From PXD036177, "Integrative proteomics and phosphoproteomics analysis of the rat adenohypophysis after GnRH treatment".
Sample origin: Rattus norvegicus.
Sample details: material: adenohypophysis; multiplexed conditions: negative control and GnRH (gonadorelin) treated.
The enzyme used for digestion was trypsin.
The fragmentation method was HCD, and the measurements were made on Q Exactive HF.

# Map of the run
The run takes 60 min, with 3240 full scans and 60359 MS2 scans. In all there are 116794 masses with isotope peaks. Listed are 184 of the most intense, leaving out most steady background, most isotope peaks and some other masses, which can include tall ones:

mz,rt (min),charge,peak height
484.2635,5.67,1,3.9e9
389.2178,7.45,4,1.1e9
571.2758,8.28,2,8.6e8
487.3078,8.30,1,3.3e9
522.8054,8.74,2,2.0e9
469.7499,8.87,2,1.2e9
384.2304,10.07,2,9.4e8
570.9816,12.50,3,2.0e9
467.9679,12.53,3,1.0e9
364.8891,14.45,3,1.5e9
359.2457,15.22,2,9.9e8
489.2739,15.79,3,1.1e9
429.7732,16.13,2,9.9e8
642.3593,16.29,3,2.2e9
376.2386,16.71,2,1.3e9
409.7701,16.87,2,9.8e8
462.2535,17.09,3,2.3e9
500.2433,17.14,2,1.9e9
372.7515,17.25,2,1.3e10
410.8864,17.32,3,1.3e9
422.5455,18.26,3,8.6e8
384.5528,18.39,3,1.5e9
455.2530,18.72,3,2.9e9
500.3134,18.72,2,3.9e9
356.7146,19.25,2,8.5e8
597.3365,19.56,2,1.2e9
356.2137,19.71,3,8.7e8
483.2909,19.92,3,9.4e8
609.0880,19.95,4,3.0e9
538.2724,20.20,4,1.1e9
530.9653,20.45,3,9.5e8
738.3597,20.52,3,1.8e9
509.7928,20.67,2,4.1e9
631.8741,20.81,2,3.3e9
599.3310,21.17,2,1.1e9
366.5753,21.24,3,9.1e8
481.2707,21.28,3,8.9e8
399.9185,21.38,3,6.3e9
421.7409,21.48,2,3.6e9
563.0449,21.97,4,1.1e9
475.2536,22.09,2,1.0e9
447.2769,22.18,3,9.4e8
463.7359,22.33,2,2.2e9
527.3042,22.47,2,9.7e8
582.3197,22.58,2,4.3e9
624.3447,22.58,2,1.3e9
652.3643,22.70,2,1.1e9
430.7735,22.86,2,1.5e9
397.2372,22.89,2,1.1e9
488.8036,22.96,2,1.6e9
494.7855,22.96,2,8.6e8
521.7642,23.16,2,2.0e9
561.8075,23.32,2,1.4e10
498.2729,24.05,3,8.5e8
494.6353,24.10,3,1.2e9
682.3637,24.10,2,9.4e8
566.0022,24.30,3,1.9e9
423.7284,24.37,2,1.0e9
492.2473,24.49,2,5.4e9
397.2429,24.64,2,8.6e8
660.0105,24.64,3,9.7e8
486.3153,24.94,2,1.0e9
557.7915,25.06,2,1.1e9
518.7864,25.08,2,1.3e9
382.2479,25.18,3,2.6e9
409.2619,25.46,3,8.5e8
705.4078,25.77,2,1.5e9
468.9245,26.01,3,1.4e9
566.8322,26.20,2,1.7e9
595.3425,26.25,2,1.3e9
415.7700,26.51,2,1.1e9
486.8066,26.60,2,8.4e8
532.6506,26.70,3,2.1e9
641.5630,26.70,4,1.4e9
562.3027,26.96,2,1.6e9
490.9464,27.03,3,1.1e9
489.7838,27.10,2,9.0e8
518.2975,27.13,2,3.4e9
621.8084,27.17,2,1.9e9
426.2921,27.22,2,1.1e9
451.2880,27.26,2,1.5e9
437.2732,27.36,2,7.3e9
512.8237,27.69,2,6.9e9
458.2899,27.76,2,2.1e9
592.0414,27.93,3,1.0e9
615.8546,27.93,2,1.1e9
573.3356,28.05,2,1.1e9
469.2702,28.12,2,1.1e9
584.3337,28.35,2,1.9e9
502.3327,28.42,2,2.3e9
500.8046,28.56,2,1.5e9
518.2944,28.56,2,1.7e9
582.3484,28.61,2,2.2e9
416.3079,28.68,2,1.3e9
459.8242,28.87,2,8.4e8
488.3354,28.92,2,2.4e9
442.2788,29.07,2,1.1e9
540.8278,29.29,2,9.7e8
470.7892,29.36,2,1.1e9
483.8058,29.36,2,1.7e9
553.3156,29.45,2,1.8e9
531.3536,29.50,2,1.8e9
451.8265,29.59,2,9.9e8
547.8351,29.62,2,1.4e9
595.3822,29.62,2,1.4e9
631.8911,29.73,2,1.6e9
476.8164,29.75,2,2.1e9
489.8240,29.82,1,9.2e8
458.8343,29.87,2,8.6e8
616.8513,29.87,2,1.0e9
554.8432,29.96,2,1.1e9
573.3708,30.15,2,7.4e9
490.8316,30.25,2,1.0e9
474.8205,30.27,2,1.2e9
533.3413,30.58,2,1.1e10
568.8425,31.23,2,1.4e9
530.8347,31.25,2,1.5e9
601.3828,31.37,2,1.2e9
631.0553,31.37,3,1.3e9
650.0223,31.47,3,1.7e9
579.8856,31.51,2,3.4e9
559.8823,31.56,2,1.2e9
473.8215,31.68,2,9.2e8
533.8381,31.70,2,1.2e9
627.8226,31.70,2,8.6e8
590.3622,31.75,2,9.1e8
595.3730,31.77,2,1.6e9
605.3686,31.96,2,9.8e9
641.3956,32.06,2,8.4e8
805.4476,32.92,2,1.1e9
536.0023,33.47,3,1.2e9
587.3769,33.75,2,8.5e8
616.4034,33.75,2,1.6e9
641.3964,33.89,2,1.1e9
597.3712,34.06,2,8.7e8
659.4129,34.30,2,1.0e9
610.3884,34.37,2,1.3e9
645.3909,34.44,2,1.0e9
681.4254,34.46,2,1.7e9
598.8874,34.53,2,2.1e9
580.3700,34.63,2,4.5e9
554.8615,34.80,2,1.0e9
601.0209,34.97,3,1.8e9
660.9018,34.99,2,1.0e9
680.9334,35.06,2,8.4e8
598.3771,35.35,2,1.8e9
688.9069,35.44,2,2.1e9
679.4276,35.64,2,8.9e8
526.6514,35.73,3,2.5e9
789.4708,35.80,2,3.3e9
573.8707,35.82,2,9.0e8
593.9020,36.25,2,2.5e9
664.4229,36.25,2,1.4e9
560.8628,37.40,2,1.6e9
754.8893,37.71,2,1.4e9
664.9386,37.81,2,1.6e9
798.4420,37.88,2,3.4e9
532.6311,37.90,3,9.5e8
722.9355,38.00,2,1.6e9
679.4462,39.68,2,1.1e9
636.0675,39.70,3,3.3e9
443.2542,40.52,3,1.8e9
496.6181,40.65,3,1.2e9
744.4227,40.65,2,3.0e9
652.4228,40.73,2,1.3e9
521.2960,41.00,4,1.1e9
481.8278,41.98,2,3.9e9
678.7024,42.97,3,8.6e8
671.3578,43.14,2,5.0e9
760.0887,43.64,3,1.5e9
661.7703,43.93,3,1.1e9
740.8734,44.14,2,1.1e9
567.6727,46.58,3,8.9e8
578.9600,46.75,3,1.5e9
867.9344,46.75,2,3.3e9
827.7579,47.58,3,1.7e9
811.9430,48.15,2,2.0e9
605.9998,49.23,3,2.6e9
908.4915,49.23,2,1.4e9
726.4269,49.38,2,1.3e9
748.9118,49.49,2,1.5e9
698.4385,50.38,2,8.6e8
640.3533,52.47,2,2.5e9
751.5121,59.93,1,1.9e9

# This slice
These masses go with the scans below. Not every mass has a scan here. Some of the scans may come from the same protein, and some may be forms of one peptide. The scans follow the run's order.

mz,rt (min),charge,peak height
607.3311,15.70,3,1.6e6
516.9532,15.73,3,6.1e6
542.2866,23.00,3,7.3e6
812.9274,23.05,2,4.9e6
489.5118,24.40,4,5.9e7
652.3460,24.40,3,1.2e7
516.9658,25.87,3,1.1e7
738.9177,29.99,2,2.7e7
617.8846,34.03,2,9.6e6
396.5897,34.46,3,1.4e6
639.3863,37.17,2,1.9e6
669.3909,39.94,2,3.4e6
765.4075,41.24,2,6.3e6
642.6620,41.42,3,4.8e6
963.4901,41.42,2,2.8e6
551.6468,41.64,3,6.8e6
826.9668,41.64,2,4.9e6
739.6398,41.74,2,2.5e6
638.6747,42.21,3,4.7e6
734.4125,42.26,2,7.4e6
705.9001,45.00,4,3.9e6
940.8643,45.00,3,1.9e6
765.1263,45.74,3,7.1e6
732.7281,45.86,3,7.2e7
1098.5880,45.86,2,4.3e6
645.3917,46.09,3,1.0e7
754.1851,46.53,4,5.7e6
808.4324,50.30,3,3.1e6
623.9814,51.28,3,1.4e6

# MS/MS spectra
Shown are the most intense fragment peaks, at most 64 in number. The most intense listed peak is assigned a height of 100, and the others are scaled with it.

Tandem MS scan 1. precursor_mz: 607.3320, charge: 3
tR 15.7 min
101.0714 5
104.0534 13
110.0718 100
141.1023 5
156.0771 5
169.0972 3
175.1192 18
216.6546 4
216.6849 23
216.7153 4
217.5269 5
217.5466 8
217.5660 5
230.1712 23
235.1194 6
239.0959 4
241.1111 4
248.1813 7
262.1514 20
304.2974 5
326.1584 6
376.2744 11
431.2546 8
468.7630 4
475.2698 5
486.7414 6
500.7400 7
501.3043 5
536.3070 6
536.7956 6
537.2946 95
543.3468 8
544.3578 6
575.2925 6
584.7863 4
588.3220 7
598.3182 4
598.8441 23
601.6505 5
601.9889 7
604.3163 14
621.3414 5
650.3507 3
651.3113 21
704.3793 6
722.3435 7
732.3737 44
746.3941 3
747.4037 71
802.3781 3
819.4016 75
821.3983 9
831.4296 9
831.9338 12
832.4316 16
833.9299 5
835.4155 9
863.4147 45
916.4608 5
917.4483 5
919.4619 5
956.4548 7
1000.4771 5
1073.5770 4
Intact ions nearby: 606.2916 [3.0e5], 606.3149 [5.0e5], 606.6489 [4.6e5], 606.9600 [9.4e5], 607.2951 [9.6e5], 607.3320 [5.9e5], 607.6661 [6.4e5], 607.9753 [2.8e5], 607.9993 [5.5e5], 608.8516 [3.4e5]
Proposed peptide: [TMT6plex]-NK[TMT6plex]C[Carbamidomethyl]PDPNC[Carbamidomethyl]K[TMT6plex]
Posterior probability: 99%
Protein: RBR-type E3 ubiquitin transferase (Rnf31, E9PU29)
Identified fragments:
376.27,y1
536.31,y2
650.35,y3
747.40,y4
431.25,b3 2+
1073.58,b5
537.29,b5 2+
601.65,prec-NH3 3+
230.17,intact tag
601.99,prec-NH3 3+ 13C

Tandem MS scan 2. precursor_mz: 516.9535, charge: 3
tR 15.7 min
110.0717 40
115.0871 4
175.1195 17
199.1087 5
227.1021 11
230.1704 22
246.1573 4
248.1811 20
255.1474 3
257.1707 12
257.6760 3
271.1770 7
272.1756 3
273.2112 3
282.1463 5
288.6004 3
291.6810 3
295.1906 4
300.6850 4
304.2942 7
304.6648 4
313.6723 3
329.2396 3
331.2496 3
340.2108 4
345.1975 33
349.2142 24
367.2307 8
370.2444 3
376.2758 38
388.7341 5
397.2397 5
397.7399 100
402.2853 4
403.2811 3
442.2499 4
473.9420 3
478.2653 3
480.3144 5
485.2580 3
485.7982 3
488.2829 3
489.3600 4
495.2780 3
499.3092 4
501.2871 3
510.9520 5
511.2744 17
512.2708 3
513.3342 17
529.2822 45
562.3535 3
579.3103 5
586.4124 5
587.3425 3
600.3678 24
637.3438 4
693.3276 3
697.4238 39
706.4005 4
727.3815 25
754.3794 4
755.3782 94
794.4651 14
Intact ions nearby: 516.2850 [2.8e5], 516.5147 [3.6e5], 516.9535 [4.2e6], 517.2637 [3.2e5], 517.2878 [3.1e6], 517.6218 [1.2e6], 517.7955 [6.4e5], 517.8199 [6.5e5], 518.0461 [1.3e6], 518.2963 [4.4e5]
Proposed peptide: [TMT6plex]-DPSPEPPSHK[TMT6plex]
Posterior probability: 99%
Protein: procollagen-proline 3-dioxygenase (P3h3, A0AA76ENW5)
Identified fragments:
376.28,y1
513.33,y2
257.17,y2 2+
600.37,y3
300.69,y3 2+
697.42,y4
349.21,y4 2+
794.47,y5
397.74,y5 2+
345.20,b1
442.25,b2
529.28,b3
755.38,b5
291.68,y3-H2O 2+
340.21,y4-H2O 2+
388.73,y5-H2O 2+
501.29,a3
727.38,a5
510.95,prec-H2O 3+
511.27,prec-NH3 3+
199.11,internal PE-CO
227.10,internal PE
282.15,internal PSP
110.07,imm(H)
230.17,intact tag

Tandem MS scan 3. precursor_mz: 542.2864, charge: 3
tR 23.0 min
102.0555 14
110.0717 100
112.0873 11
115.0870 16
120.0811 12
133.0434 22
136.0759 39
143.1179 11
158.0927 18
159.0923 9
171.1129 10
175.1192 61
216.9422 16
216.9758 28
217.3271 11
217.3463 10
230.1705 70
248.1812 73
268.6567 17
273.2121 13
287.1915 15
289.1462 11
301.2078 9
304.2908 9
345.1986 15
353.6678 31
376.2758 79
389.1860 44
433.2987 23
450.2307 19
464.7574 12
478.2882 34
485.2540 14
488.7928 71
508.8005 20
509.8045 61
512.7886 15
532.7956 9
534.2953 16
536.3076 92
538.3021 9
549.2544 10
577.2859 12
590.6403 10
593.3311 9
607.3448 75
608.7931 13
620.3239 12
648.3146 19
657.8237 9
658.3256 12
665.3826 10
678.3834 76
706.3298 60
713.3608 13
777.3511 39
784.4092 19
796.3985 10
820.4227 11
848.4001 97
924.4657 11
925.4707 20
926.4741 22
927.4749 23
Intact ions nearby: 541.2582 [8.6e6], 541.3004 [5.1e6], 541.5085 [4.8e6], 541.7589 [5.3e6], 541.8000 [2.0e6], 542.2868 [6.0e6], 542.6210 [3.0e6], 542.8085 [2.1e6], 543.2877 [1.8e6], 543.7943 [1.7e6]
Proposed peptide: [TMT6plex]-AEM[Oxidation]EAAVAAC[Carbamidomethyl]K[TMT6plex]
Posterior probability: 99%
Protein: Methylmalonate-semialdehyde/malonate-semialdehyde dehydrogenase [acylating], mitochondrial (Aldh6a1, Q02253)
Identified fragments:
376.28,y1
536.31,y2
268.66,y2 2+
607.34,y3
678.38,y4
301.21,b1
577.29,b3
706.33,b4
848.40,b6
784.41,b6-CH4SO
273.21,a1
102.06,imm(E)
133.04,imm(C(cam))
230.17,intact tag

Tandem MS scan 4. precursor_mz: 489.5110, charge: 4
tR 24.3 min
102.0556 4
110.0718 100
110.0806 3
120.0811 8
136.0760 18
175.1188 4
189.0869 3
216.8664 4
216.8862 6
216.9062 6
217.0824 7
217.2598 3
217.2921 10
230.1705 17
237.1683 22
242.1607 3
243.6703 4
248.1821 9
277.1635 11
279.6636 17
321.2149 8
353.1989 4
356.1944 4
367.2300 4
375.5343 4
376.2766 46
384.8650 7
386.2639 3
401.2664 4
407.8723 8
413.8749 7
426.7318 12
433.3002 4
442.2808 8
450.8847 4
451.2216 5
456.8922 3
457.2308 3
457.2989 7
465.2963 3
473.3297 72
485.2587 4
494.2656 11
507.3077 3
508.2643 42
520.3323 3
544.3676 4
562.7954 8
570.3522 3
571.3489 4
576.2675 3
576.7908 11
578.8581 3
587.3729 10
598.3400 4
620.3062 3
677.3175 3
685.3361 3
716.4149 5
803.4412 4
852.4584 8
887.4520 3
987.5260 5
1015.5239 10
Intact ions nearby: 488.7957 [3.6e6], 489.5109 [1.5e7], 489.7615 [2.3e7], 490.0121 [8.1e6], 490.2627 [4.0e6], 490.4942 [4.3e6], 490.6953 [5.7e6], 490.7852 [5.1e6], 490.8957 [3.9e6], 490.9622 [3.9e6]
Proposed peptide: [TMT6plex]-RGDFFYHSENPK[TMT6plex]
Posterior probability: 99%
Protein: Transmembrane protein 43 (Tmem43, Q5XIP9)
Identified fragments:
376.28,y1
473.33,y2
237.17,y2 2+
587.37,y3
716.41,y4
803.44,y5
279.66,b3 2+
353.20,b4 2+
852.46,b5
426.73,b5 2+
1015.52,b6
508.26,b6 2+
576.79,b7 2+
384.87,b7 3+
620.31,b8 2+
413.87,b8 3+
456.89,b9 3+
987.53,a6
485.26,prec-NH3 4+
189.09,internal SE-CO
217.08,internal SE
102.06,imm(E)
110.07,imm(H)
120.08,imm(F)
136.08,imm(Y)
230.17,intact tag
457.23,b9 3+ 13C

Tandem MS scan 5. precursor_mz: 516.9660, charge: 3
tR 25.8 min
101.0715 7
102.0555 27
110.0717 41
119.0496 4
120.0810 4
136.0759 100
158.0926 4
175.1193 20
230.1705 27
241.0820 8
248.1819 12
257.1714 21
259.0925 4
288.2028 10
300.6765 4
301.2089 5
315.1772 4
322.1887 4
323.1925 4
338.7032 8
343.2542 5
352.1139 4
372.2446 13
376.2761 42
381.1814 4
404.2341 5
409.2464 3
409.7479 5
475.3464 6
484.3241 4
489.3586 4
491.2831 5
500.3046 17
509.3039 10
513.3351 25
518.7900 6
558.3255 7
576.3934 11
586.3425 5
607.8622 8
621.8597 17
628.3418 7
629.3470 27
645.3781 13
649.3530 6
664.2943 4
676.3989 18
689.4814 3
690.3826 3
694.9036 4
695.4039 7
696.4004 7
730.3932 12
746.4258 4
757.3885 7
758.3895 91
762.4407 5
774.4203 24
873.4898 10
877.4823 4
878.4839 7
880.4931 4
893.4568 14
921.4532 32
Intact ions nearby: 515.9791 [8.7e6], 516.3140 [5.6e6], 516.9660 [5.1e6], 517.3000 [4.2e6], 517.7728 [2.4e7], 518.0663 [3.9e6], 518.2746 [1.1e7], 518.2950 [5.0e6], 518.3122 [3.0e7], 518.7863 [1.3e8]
Proposed peptide: [TMT6plex]-SSLQEVYHK[TMT6plex]
Posterior probability: 99%
Protein: Proteasome subunit alpha type-5 (Psma5, P34064)
Identified fragments:
376.28,y1
513.34,y2
257.17,y2 2+
676.40,y3
338.70,y3 2+
404.23,b2
645.38,b4
774.42,b5
873.49,b6
757.39,b5-NH3
746.43,a5
101.07,imm(Q)
102.06,imm(E)
110.07,imm(H)
136.08,imm(Y)
230.17,intact tag

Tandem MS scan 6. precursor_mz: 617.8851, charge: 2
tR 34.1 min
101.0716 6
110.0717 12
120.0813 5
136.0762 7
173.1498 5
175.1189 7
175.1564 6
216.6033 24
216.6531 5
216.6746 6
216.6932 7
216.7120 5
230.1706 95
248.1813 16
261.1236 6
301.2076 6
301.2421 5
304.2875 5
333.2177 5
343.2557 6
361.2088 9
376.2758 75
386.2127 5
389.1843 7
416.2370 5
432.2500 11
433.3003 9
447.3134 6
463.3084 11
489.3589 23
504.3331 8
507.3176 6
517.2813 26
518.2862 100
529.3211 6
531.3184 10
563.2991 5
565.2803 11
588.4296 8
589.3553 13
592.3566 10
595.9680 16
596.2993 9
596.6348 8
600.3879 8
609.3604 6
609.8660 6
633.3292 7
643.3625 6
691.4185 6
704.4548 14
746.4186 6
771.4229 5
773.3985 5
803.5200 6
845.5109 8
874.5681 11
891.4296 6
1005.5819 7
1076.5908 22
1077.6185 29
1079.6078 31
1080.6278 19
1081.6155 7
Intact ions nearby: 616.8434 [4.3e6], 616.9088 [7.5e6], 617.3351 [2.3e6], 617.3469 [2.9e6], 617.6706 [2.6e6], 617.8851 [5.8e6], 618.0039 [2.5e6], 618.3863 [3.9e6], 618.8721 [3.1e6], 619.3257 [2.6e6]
Proposed peptide: [TMT6plex]-MAVTNLK[TMT6plex]
Posterior probability: 95%
Protein: Exocyst complex component 2 (Exoc2, O54921)
Identified fragments:
376.28,y1
489.36,y2
704.45,y4
803.52,y5
874.57,y6
361.21,b1
432.25,b2
531.32,b3
746.42,b5
333.22,a1
609.36,prec-NH3 2+
230.17,intact tag
609.87,prec-NH3 2+ 13C

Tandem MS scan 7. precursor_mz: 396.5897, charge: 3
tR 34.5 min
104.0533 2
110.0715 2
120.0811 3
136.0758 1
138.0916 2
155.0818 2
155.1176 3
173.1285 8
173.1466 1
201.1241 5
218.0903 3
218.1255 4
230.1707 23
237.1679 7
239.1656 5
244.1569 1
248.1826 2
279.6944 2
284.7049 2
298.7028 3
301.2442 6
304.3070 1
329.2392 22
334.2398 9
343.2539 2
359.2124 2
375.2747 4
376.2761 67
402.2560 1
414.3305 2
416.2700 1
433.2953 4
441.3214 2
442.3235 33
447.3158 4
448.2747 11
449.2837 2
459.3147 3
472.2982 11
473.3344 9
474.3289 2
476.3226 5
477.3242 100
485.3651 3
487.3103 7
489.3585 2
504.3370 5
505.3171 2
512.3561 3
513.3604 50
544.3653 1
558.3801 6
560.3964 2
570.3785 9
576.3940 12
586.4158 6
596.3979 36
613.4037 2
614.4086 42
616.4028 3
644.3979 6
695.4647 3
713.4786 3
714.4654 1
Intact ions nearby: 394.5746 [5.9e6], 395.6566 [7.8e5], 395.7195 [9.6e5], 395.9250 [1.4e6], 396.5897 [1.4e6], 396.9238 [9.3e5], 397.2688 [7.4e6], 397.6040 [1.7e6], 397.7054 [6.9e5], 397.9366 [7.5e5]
Proposed peptide: [TMT6plex]-FAPVAPK[TMT6plex]
Posterior probability: 95%
Protein: Zyxin (Zyx, D4A7U1)
Identified fragments:
376.28,y1
237.17,y2 2+
544.37,y3
448.27,b2
644.40,b4
616.40,a4
120.08,imm(F)
230.17,intact tag

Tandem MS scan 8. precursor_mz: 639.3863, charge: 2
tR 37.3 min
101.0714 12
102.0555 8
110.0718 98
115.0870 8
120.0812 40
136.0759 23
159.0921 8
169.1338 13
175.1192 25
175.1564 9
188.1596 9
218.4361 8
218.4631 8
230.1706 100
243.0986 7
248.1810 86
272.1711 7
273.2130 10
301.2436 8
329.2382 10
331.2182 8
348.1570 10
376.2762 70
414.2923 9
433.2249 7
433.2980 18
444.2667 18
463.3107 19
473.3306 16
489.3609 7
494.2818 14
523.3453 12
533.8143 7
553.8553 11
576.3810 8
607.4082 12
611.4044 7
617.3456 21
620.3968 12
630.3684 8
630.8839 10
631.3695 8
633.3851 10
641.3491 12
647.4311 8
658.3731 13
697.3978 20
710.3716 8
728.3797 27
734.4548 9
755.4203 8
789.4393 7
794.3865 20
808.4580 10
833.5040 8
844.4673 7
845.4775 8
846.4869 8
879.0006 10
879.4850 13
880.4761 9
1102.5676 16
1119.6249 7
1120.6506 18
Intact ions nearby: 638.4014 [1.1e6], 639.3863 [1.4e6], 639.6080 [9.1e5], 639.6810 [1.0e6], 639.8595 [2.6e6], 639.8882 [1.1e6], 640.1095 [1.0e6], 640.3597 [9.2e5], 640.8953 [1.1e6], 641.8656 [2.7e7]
Proposed peptide: [TMT6plex]-NSLNPFK[TMT6plex]
Posterior probability: 85%
Protein: Similar to human chromosome 14 open reading frame 93 (C15h14orf93, D4AB71)
Identified fragments:
376.28,y1
523.35,y2
620.40,y3
658.37,b4
755.42,b5
641.35,b4-NH3
120.08,imm(F)
230.17,intact tag

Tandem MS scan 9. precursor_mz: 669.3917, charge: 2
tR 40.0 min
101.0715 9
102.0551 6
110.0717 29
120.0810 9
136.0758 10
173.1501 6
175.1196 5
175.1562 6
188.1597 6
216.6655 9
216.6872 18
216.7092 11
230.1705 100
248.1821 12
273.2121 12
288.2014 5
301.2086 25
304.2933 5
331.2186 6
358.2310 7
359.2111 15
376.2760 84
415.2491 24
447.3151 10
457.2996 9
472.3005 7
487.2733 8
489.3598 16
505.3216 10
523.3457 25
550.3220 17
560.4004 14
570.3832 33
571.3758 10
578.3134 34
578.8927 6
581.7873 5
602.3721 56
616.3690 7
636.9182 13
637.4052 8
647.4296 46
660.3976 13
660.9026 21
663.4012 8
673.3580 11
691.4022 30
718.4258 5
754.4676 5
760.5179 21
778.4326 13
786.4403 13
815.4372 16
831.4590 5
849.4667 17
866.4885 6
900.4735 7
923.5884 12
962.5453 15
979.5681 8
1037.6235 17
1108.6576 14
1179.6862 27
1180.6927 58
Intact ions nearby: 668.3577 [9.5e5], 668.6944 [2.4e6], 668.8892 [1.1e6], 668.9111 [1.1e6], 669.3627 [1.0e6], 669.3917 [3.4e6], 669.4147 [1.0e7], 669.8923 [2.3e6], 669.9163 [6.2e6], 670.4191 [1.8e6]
Proposed peptide: [TMT6plex]-EIVEDFK[TMT6plex]
Posterior probability: 95%
Protein: Phospholipid-transporting ATPase (Atp8a2, A0A8I5ZQP3)
Identified fragments:
376.28,y1
523.35,y2
866.49,y5
979.57,y6
359.21,b1
472.30,b2
571.38,b3
815.44,b5
849.47,y5-NH3
962.55,y6-NH3
331.22,a1
102.06,imm(E)
120.08,imm(F)
230.17,intact tag
Probably mixed in: [TMT6plex]-ANYISALK[TMT6plex], 2+, precursor 669.42. Ions: b2 415.25, y2 489.36, y3 560.40, b3 578.31, y4 647.43, b4 691.40, y5 760.52, b5 778.43, y7 1037.62

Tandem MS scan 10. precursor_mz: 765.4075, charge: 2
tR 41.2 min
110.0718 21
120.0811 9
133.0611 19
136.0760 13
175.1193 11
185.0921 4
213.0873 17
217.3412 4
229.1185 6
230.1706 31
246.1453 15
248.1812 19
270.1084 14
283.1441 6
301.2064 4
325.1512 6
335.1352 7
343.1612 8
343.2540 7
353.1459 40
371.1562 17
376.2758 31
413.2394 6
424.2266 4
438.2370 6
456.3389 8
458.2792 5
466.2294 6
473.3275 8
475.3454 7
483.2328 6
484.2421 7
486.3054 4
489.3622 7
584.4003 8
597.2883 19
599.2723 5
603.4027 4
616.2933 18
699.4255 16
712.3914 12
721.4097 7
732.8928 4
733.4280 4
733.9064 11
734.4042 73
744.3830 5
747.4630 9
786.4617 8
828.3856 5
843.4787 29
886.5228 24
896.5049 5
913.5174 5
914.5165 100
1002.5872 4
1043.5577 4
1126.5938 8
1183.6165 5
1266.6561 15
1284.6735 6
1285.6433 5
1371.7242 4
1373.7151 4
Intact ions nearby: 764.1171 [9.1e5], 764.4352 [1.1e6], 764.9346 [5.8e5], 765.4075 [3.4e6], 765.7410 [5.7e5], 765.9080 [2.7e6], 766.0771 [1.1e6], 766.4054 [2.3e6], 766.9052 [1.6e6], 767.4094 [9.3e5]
Proposed peptide: [TMT6plex]-LLQDSGAPDGTLN
Posterior probability: 99%
Protein: Methylmalonate-semialdehyde/malonate-semialdehyde dehydrogenase [acylating], mitochondrial (Aldh6a1, Q02253)
Identified fragments:
133.06,y1
246.15,y2
616.29,y6
343.25,b1
456.34,b2
584.40,b3
699.43,b4
786.46,b5
843.48,b6
914.52,b7
1126.59,b9
1183.62,b10
1284.67,b11
229.12,y2-NH3
599.27,y6-NH3
896.50,b7-H2O
1266.66,b11-H2O
886.52,a7
270.11,internal PDG
371.16,internal PDGT
484.24,internal PDGTL
230.17,intact tag

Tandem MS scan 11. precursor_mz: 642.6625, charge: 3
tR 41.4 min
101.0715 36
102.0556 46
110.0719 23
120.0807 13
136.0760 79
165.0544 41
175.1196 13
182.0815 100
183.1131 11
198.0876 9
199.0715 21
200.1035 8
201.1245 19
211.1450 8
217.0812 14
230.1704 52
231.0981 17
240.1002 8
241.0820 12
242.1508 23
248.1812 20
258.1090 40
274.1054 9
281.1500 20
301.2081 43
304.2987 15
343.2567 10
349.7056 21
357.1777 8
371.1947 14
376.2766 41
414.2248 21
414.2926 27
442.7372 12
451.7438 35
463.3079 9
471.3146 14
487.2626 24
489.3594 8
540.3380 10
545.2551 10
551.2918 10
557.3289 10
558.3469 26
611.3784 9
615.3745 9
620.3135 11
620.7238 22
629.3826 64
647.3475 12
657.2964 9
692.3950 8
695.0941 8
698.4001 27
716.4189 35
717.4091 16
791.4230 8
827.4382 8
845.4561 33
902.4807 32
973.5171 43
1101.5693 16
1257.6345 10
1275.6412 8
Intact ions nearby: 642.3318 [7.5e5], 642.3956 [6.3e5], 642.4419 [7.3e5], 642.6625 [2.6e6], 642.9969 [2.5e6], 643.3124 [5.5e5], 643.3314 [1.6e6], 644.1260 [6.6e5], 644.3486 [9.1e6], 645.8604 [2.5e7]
Proposed peptide: [TMT6plex]-AIGSASEGAQSSLQEVY
Posterior probability: 99%
Protein: Proteasome subunit alpha type-5 (Psma5, P34064)
Identified fragments:
182.08,y1
281.15,y2
301.21,b1
414.29,b2
471.31,b3
558.35,b4
629.38,b5
716.42,b6
845.46,b7
902.48,b8
973.52,b9
1101.57,b10
1275.64,b12
540.34,b4-H2O
611.38,b5-H2O
698.40,b6-H2O
1257.63,b12-H2O
183.11,internal SL-H2O
199.07,internal SE-H2O
200.10,internal AQ
201.12,internal SL
217.08,internal SE
240.10,internal QE-H2O
242.15,internal LQ
258.11,internal QE
274.11,internal SEG
357.18,internal QEV
371.19,internal LQE
101.07,imm(Q)
102.06,imm(E)
136.08,imm(Y)
230.17,intact tag

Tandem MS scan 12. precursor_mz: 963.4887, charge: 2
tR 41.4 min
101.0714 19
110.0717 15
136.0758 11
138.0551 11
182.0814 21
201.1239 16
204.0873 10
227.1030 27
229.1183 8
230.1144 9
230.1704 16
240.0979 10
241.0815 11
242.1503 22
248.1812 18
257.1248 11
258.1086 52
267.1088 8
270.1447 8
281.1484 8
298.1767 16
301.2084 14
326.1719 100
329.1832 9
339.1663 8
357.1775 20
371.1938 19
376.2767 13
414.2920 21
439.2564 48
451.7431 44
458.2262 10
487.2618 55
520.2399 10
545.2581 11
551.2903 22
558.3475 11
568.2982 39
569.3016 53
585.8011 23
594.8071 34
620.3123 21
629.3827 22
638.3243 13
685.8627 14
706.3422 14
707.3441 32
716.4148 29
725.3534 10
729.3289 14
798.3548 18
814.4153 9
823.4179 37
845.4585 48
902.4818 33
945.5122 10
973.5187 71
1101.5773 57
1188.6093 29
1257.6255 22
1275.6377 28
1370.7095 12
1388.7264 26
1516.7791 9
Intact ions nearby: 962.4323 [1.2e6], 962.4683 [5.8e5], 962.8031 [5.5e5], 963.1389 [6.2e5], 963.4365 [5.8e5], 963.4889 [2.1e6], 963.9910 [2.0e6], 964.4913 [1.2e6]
Same neutral mass as scan 11, at another charge and at about the same time. The peaks in common include that scan's b6, b7, b8, b9, b10, b12, y1 and y2.
Proposed peptide: [TMT6plex]-AIGSASEGAQSSLQEVY
Posterior probability: 99%
Protein: Proteasome subunit alpha type-5 (Psma5, P34064)
Identified fragments:
182.08,y1
281.15,y2
301.21,b1
414.29,b2
558.35,b4
629.38,b5
716.41,b6
845.46,b7
902.48,b8
973.52,b9
1101.58,b10
1188.61,b11
1275.64,b12
1388.73,b13
1516.78,b14
520.24,y4-H2O
1257.63,b12-H2O
1370.71,b13-H2O
240.10,internal EGA-H2O
257.12,internal GAQ
258.11,internal EGA
329.18,internal SLQ
339.17,internal QEV-H2O
357.18,internal QEV
371.19,internal LQE
458.23,internal SLQE
101.07,imm(Q)
136.08,imm(Y)
230.17,intact tag

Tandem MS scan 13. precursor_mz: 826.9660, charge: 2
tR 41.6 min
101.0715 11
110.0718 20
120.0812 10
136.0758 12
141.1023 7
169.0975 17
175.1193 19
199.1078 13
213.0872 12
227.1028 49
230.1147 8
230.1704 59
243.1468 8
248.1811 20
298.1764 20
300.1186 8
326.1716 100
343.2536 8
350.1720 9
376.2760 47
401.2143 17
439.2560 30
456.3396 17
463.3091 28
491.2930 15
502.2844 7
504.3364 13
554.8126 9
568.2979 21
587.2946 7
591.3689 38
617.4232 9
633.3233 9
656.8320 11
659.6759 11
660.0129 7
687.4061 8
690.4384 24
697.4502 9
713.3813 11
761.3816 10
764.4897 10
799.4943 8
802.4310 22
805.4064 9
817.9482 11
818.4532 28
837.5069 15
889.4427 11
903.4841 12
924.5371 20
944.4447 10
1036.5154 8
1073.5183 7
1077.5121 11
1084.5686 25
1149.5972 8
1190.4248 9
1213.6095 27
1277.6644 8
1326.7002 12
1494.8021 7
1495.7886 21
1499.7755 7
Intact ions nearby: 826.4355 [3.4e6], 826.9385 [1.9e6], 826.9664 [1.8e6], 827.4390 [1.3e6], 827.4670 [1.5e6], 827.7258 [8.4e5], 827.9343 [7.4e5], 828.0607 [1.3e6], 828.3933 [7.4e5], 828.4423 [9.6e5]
Proposed peptide: [TMT6plex]-GNTMQQFLQK[TMT6plex]
Posterior probability: 99%
Protein: Similar to XAP-5 protein (Predicted), isoform CRA_a (Fam50a, A6KRQ9)
Identified fragments:
376.28,y1
504.34,y2
617.42,y3
764.49,y4
502.28,b3
633.32,b4
761.38,b5
889.44,b6
1036.52,b7
1149.60,b8
1277.66,b9
817.95,prec-H2O 2+
818.45,prec-NH3 2+
101.07,imm(Q)
120.08,imm(F)
230.17,intact tag

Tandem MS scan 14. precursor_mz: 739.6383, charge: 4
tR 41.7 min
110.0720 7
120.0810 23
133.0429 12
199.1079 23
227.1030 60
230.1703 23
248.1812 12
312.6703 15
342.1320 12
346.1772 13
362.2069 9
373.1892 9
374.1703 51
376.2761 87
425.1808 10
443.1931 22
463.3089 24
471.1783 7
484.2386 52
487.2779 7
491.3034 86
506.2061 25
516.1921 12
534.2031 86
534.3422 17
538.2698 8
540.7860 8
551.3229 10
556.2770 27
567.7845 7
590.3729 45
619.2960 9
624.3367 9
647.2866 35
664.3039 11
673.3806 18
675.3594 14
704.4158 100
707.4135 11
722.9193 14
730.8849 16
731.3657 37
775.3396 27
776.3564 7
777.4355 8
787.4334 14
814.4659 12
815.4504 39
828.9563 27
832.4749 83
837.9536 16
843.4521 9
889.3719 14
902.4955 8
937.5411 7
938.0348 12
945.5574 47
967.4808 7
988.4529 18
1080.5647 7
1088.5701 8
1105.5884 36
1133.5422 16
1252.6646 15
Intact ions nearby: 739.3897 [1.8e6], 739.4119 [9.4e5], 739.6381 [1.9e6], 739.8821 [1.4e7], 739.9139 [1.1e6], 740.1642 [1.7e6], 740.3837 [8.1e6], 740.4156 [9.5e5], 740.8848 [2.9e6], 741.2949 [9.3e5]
Proposed peptide: [TMT6plex]-DK[TMT6plex]NTPSPFVETFPEDEEASK[TMT6plex] with an M+1 precursor
Posterior probability: 90%
Protein: Glutamate--cysteine ligase catalytic subunit (Gclc, P19468)
Identified fragments:
376.28,y1
463.31,y2
534.34,y3
1133.54,y8
551.32,b6 2+
673.38,b8 2+
722.92,b9 2+
787.43,b10 2+
837.95,b11 2+
828.96,b11-H2O 2+
902.50,b12-H2O 2+
120.08,imm(F)
230.17,intact tag

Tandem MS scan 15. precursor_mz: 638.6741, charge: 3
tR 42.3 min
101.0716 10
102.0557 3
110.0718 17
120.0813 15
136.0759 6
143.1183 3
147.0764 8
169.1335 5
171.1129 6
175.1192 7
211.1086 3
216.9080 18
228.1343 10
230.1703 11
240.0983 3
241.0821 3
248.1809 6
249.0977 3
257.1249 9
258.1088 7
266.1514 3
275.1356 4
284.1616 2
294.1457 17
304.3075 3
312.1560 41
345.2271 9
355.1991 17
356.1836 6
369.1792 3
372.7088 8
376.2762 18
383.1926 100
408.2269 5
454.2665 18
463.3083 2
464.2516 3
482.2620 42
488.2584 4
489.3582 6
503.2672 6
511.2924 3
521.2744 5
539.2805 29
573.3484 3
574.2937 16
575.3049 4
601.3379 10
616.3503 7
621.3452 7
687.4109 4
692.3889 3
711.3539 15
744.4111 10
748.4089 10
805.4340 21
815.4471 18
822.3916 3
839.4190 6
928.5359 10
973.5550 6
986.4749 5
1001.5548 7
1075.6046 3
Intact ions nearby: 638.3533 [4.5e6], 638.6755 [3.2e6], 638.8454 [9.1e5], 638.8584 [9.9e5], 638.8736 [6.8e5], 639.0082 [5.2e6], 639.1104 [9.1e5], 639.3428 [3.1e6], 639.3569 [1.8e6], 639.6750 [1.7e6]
Proposed peptide: [TMT6plex]-EGSLQALFQHGGDVAR
Posterior probability: 99%
Protein: RBR-type E3 ubiquitin transferase (Rnf31, E9PU29)
Identified fragments:
175.12,y1
345.23,y3
574.29,y6
711.35,y7
356.18,y7 2+
839.42,y8
986.47,y9
503.27,b3
616.35,b4
744.41,b5
815.45,b6
928.54,b7
1075.60,b8
822.39,y8-NH3
101.07,imm(Q)
102.06,imm(E)
110.07,imm(H)
120.08,imm(F)
230.17,intact tag

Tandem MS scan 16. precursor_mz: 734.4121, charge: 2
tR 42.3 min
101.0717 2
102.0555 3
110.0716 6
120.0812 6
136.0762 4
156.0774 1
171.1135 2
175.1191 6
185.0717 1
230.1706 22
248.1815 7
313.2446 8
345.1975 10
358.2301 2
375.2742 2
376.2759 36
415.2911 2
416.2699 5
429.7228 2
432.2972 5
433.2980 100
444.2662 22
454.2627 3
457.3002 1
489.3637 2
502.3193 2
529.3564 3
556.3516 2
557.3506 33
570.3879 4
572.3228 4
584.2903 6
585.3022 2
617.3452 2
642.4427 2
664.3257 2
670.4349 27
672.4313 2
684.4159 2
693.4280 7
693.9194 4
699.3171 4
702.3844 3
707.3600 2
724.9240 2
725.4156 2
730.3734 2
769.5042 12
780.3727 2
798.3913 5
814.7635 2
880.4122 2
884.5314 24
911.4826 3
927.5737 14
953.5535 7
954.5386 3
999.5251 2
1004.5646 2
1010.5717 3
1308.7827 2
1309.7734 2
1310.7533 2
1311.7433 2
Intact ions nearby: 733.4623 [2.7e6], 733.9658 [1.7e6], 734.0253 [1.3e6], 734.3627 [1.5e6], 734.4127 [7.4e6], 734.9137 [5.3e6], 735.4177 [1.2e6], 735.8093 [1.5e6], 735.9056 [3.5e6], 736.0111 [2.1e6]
Proposed peptide: [TMT6plex]-DVIIVDC[Trioxidation]GK[TMT6plex]
Posterior probability: 90%
Protein: Peptidyl-prolyl cis-trans isomerase B (Ppib, P24368)
Identified fragments:
376.28,y1
433.30,y2
584.29,y3
699.32,y4
798.39,y5
345.20,b1
444.27,b2
557.35,b3
670.43,b4
769.50,b5
884.53,b6
780.37,y5-H2O
416.27,a2
529.36,a3
642.44,a4
230.17,intact tag

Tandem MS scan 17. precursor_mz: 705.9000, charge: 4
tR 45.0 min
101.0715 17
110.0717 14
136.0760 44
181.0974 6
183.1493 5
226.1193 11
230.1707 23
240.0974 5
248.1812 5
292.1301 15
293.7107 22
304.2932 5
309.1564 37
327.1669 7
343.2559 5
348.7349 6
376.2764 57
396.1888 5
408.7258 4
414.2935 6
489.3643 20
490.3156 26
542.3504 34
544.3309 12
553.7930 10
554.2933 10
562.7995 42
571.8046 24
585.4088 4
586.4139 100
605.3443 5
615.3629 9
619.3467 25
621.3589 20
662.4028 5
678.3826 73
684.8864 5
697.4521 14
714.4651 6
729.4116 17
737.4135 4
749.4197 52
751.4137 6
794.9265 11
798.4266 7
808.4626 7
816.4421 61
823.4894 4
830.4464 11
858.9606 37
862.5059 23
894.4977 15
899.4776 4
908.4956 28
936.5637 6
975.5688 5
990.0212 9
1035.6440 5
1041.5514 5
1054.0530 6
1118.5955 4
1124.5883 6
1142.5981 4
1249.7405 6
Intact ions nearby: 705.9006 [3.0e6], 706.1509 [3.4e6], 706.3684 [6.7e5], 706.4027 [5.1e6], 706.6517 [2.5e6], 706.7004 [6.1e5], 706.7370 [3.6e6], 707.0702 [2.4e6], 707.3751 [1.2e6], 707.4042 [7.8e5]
Proposed peptide: [TMT6plex]-LAQPPSLVVDSHDAGVYQQPLK[TMT6plex]
Posterior probability: 99%
Protein: RBR-type E3 ubiquitin transferase (Rnf31, E9PU29)
Identified fragments:
376.28,y1
489.36,y2
586.41,y3
293.71,y3 2+
714.47,y4
343.26,b1
414.29,b2
542.35,b3
823.49,b6
936.56,b7
1035.64,b8
1249.74,b10
737.41,b12 2+
794.93,b13 2+
830.45,b14 2+
858.96,b15 2+
908.50,b16 2+
990.02,b17 2+
1054.05,b18 2+
697.45,y4-NH3
544.33,y7-NH3 2+
899.48,b16-H2O 2+
226.12,internal QP
292.13,internal YQ
101.07,imm(Q)
110.07,imm(H)
136.08,imm(Y)
230.17,intact tag
Probably mixed in: [TMT6plex]-NTVANSPQTLLAGMNK[TMT6plex], 3+, precursor 706.40. Ions: y2 490.32, b4 615.36, y3 621.36, y4 678.38, b5 729.41, y5 749.42, b6 816.44, y6 862.51, b8 1041.55, b9 1142.60

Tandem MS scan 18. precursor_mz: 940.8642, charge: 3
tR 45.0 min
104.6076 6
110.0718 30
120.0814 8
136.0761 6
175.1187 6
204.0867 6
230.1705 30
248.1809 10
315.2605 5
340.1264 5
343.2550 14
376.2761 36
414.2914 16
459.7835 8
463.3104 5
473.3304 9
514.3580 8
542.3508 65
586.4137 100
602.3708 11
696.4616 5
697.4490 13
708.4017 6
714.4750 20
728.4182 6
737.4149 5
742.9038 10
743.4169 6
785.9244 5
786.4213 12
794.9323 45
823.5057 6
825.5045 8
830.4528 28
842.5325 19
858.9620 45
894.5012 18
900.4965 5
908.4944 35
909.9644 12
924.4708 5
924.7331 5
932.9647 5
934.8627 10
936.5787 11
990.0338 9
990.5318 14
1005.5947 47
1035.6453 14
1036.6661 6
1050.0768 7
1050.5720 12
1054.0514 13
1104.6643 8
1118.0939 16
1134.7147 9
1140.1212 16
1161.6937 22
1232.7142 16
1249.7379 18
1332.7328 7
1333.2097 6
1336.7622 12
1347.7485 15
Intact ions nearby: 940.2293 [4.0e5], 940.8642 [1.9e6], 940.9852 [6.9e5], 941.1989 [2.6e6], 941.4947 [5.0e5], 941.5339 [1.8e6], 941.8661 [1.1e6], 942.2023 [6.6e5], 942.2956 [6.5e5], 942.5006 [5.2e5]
The same neutral mass as scan 17, at another charge and at about the same time. Shared peaks include that scan's b14 2+, b15 2+, b16 2+, b17 2+, b18 2+, y1, y3 and y4.
Proposed peptide: [TMT6plex]-LAQPPSLVVDSHDAGVYQQPLK[TMT6plex]
Posterior probability: 99%
Protein: RBR-type E3 ubiquitin transferase (Rnf31, E9PU29)
Identified fragments:
376.28,y1
586.41,y3
714.48,y4
842.53,y5
1005.59,y6
1104.66,y7
1161.69,y8
1232.71,y9
1347.75,y10
742.90,y11 2+
786.42,y12 2+
1140.12,y19 2+
343.26,b1
414.29,b2
542.35,b3
936.58,b7
1035.65,b8
1134.71,b9
1249.74,b10
1336.76,b11
737.41,b12 2+
794.93,b13 2+
830.45,b14 2+
858.96,b15 2+
908.49,b16 2+
990.03,b17 2+
1054.05,b18 2+
1118.09,b19 2+
696.46,y4-H2O
697.45,y4-NH3
825.50,y5-NH3
990.53,y16-H2O 2+
728.42,b12-H2O 2+
785.92,b13-H2O 2+
315.26,a1
514.36,a3
934.86,prec-H2O 3+
340.13,internal DSH
110.07,imm(H)
136.08,imm(Y)
230.17,intact tag

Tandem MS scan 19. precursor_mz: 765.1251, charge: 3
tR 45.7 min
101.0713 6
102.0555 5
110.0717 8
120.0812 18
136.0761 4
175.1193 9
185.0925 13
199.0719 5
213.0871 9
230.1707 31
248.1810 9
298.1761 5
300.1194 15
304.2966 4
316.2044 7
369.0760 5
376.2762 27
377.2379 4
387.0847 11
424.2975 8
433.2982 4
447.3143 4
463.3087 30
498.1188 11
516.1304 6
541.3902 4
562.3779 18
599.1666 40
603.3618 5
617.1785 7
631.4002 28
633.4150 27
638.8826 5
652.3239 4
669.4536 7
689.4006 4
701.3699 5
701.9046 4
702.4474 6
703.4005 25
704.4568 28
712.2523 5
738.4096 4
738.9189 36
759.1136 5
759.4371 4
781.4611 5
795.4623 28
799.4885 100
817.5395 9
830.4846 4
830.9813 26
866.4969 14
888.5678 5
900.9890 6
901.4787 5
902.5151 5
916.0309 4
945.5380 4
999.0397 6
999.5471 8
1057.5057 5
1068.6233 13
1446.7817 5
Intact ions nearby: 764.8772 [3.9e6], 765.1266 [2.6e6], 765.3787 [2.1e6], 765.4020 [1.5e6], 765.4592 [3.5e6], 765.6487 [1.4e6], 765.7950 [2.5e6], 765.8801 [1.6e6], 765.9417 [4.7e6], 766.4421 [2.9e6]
Proposed peptide: [TMT6plex]-FIK[TMT6plex]PTC[Carbamidomethyl]AEALAAVSK[TMT6plex]
Posterior probability: 99%
Protein: Carboxypeptidase B2 (Cpb2, Q9EQV9)
Identified fragments:
376.28,y1
463.31,y2
562.38,y3
633.42,y4
704.46,y5
817.54,y6
888.57,y7
1446.78,y12
902.52,y13 2+
377.24,b1
424.30,b3 2+
603.36,b6 2+
638.88,b7 2+
703.40,b8 2+
738.92,b9 2+
795.46,b10 2+
830.98,b11 2+
866.50,b12 2+
916.03,b13 2+
759.11,prec-H2O 3+
669.45,internal IK[TMT6plex]PT
102.06,imm(E)
120.08,imm(F)
230.17,intact tag

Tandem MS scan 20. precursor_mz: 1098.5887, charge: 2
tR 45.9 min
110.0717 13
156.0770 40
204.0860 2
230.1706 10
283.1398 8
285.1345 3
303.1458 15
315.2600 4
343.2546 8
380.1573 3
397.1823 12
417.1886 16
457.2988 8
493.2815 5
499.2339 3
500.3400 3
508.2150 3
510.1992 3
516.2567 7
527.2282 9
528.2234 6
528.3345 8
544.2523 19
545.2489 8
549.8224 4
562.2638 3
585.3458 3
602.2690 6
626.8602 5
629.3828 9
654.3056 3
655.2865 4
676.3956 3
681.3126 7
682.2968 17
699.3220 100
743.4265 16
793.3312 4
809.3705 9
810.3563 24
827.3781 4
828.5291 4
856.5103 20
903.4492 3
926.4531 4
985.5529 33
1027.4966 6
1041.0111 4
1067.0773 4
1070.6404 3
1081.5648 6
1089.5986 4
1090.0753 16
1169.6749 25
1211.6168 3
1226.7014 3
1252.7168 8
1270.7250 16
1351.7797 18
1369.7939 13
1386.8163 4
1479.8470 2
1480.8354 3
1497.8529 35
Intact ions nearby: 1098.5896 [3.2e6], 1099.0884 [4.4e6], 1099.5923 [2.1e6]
Proposed peptide: [TMT6plex]-LNATNIELATVQPGQNFH
Posterior probability: 99%
Protein: Proteasome subunit alpha type-5 (Psma5, P34064)
Identified fragments:
156.08,y1
303.15,y2
417.19,y3
545.25,y4
602.27,y5
699.32,y6
827.38,y7
926.45,y8
1027.50,y9
1211.62,y11
343.25,b1
457.30,b2
528.33,b3
629.38,b4
743.43,b5
856.51,b6
985.55,b7
1169.67,b9
1270.73,b10
1369.79,b11
1497.85,b12
285.13,y2-H2O
528.22,y4-NH3
682.30,y6-NH3
810.36,y7-NH3
1252.72,b10-H2O
1351.78,b11-H2O
1479.85,b12-H2O
1480.84,b12-NH3
315.26,a1
500.34,a3
1090.08,prec-NH3 2+
283.14,internal QPG
397.18,internal PGQN
544.25,internal PGQNF
110.07,imm(H)
230.17,intact tag

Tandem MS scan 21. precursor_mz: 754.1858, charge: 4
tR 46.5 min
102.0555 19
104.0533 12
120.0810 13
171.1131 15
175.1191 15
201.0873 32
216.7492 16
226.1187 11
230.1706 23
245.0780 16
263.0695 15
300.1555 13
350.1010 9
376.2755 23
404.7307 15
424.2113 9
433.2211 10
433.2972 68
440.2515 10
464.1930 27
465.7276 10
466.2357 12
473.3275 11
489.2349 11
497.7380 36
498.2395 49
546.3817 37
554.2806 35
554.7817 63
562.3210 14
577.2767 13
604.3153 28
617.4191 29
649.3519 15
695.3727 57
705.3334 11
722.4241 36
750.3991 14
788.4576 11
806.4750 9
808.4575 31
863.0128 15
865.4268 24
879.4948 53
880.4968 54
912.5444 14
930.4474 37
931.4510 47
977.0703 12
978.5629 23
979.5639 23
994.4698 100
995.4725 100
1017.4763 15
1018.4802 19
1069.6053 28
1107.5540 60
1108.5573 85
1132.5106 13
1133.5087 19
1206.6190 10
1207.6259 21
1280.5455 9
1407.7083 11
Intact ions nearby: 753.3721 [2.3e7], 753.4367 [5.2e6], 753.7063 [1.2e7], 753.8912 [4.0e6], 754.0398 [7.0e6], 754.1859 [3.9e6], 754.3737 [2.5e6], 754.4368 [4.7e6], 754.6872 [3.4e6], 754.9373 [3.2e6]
Proposed peptide: [TMT6plex]-VLSVC[Carbamidomethyl]PSNK[TMT6plex]PAIVEAGGMQALGK[TMT6plex]
Posterior probability: 99%
Protein: Junction plakoglobin (Jup, Q6P0K8)
Identified fragments:
376.28,y1
433.30,y2
546.38,y3
617.42,y4
788.46,b5
722.42,b9 2+
806.48,b11 2+
863.01,b12 2+
912.54,b13 2+
977.07,b14 2+
1069.61,b17 2+
102.06,imm(E)
104.05,imm(M)
230.17,intact tag

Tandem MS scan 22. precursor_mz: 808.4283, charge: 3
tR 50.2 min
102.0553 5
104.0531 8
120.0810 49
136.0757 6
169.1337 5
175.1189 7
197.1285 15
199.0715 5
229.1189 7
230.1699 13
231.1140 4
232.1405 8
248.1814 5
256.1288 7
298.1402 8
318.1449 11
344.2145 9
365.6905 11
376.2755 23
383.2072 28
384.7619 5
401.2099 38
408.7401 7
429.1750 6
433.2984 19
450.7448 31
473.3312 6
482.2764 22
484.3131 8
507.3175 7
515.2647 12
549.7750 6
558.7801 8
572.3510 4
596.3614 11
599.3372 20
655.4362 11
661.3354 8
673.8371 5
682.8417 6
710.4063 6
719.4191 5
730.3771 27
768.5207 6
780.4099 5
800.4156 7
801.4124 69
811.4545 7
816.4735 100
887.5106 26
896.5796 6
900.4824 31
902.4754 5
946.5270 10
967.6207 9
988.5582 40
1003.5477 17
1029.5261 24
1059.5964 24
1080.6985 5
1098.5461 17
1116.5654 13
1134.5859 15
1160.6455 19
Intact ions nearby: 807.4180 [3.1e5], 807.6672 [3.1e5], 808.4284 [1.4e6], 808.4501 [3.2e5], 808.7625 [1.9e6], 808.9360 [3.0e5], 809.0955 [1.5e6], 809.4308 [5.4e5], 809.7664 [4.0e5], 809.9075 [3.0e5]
Proposed peptide: [TMT6plex]-NPSAMAVESFTATAPFVQIGR
Posterior probability: 99%
Protein: Transmembrane protein 43 (Tmem43, Q5XIP9)
Identified fragments:
175.12,y1
232.14,y2
572.35,y5
719.42,y6
816.47,y7
408.74,y7 2+
887.51,y8
988.56,y9
1059.60,y10
1160.65,y11
344.21,b1
599.34,b4
730.38,b5
801.41,b6
900.48,b7
1029.53,b8
1116.57,b9
1098.55,b9-H2O
229.12,internal VE
256.13,internal PSA
102.06,imm(E)
104.05,imm(M)
120.08,imm(F)
230.17,intact tag

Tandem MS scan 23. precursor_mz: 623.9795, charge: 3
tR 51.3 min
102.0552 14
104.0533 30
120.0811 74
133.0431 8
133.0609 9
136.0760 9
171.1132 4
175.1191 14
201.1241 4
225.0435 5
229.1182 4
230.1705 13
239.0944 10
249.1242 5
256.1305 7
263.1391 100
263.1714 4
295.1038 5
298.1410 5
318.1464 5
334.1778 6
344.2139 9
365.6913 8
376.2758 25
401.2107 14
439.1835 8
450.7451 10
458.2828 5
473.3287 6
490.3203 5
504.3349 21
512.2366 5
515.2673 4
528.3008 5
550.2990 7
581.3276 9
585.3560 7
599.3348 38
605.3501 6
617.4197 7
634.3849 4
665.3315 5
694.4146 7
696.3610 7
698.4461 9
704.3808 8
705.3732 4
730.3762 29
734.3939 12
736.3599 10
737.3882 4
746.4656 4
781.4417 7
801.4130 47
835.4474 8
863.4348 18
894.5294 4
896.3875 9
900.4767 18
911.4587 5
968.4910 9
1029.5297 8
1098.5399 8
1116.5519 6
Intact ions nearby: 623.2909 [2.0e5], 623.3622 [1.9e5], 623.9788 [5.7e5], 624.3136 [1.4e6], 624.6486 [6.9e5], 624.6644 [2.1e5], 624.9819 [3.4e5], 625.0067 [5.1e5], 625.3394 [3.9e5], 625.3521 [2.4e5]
Relative to scan 22, the neutral mass is about 553.35 Da lighter. Recurring here: scan 22's b1, b4, b5, b6, b7, b8 and b9.
Proposed peptide: [TMT6plex]-NPSAMAVESFTATAPF
Posterior probability: 99%
Protein: Transmembrane protein 43 (Tmem43, Q5XIP9)
Identified fragments:
263.14,y2
334.18,y3
344.21,b1
528.30,b3
599.33,b4
730.38,b5
801.41,b6
900.48,b7
1029.53,b8
1116.55,b9
736.36,y7-H2O
581.33,b4-H2O
1098.54,b9-H2O
171.11,internal AV
201.12,internal VE-CO
229.12,internal VE
249.12,internal FT
256.13,internal PSA
102.06,imm(E)
104.05,imm(M)
120.08,imm(F)
230.17,intact tag

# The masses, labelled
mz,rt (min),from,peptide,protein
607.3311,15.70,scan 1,[TMT6plex]-NK[TMT6plex]C[Carbamidomethyl]PDPNC[Carbamidomethyl]K[TMT6plex],Rnf31
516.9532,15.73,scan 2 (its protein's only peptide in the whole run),[TMT6plex]-DPSPEPPSHK[TMT6plex],P3h3 (rests on one peptide)
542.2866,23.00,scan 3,[TMT6plex]-AEM[Oxidation]EAAVAAC[Carbamidomethyl]K[TMT6plex],Aldh6a1
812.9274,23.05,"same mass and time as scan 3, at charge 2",[TMT6plex]-AEM[Oxidation]EAAVAAC[Carbamidomethyl]K[TMT6plex],Aldh6a1
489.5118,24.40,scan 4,[TMT6plex]-RGDFFYHSENPK[TMT6plex],Tmem43
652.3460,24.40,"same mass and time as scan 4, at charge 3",[TMT6plex]-RGDFFYHSENPK[TMT6plex],Tmem43
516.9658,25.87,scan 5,[TMT6plex]-SSLQEVYHK[TMT6plex],Psma5
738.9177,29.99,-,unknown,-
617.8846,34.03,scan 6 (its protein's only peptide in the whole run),[TMT6plex]-MAVTNLK[TMT6plex],Exoc2 (rests on one peptide)
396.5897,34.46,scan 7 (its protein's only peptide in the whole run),[TMT6plex]-FAPVAPK[TMT6plex],Zyx (rests on one peptide)
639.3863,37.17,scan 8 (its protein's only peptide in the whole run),[TMT6plex]-NSLNPFK[TMT6plex],C15h14orf93 (rests on one peptide)
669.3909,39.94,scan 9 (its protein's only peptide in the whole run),[TMT6plex]-EIVEDFK[TMT6plex],Atp8a2 (rests on one peptide)
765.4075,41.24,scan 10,[TMT6plex]-LLQDSGAPDGTLN,Aldh6a1
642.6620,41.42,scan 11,[TMT6plex]-AIGSASEGAQSSLQEVY,Psma5
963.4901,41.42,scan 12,[TMT6plex]-AIGSASEGAQSSLQEVY,Psma5
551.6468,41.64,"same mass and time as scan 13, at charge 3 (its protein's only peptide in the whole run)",[TMT6plex]-GNTMQQFLQK[TMT6plex],Fam50a (rests on one peptide)
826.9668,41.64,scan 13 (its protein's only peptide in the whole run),[TMT6plex]-GNTMQQFLQK[TMT6plex],Fam50a (rests on one peptide)
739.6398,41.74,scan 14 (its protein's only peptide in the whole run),[TMT6plex]-DK[TMT6plex]NTPSPFVETFPEDEEASK[TMT6plex] with an M+1 precursor,Gclc (rests on one peptide)
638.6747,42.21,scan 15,[TMT6plex]-EGSLQALFQHGGDVAR,Rnf31
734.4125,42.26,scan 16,[TMT6plex]-DVIIVDC[Trioxidation]GK[TMT6plex],Ppib
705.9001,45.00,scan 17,[TMT6plex]-LAQPPSLVVDSHDAGVYQQPLK[TMT6plex],Rnf31
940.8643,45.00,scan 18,[TMT6plex]-LAQPPSLVVDSHDAGVYQQPLK[TMT6plex],Rnf31
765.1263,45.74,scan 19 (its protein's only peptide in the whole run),[TMT6plex]-FIK[TMT6plex]PTC[Carbamidomethyl]AEALAAVSK[TMT6plex],Cpb2 (rests on one peptide)
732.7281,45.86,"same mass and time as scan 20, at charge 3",[TMT6plex]-LNATNIELATVQPGQNFH,Psma5
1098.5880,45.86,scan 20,[TMT6plex]-LNATNIELATVQPGQNFH,Psma5
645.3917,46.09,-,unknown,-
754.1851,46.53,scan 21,[TMT6plex]-VLSVC[Carbamidomethyl]PSNK[TMT6plex]PAIVEAGGMQALGK[TMT6plex],Jup
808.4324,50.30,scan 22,[TMT6plex]-NPSAMAVESFTATAPFVQIGR,Tmem43
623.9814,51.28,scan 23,[TMT6plex]-NPSAMAVESFTATAPF,Tmem43

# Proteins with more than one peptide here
- Scans 1, 15, 17 and 18: 3 peptides of RBR-type E3 ubiquitin transferase (Rnf31, E9PU29). These scans cover residues 372-393, 582-597 and 899-907 of its 1062 residues.
- Scans 3 and 10: 2 peptides of Methylmalonate-semialdehyde/malonate-semialdehyde dehydrogenase [acylating], mitochondrial (Aldh6a1, Q02253). These scans cover residues 77-87 and 224-236 of its 535 residues.
- Scans 4, 22 and 23: 3 peptides of Transmembrane protein 43 (Tmem43, Q5XIP9). These scans cover residues 169-189 and 221-232 of its 400 residues.
- Scans 5, 11, 12 and 20: 3 peptides of Proteasome subunit alpha type-5 (Psma5, P34064). These scans cover residues 169-187 and 210-227 of its 241 residues.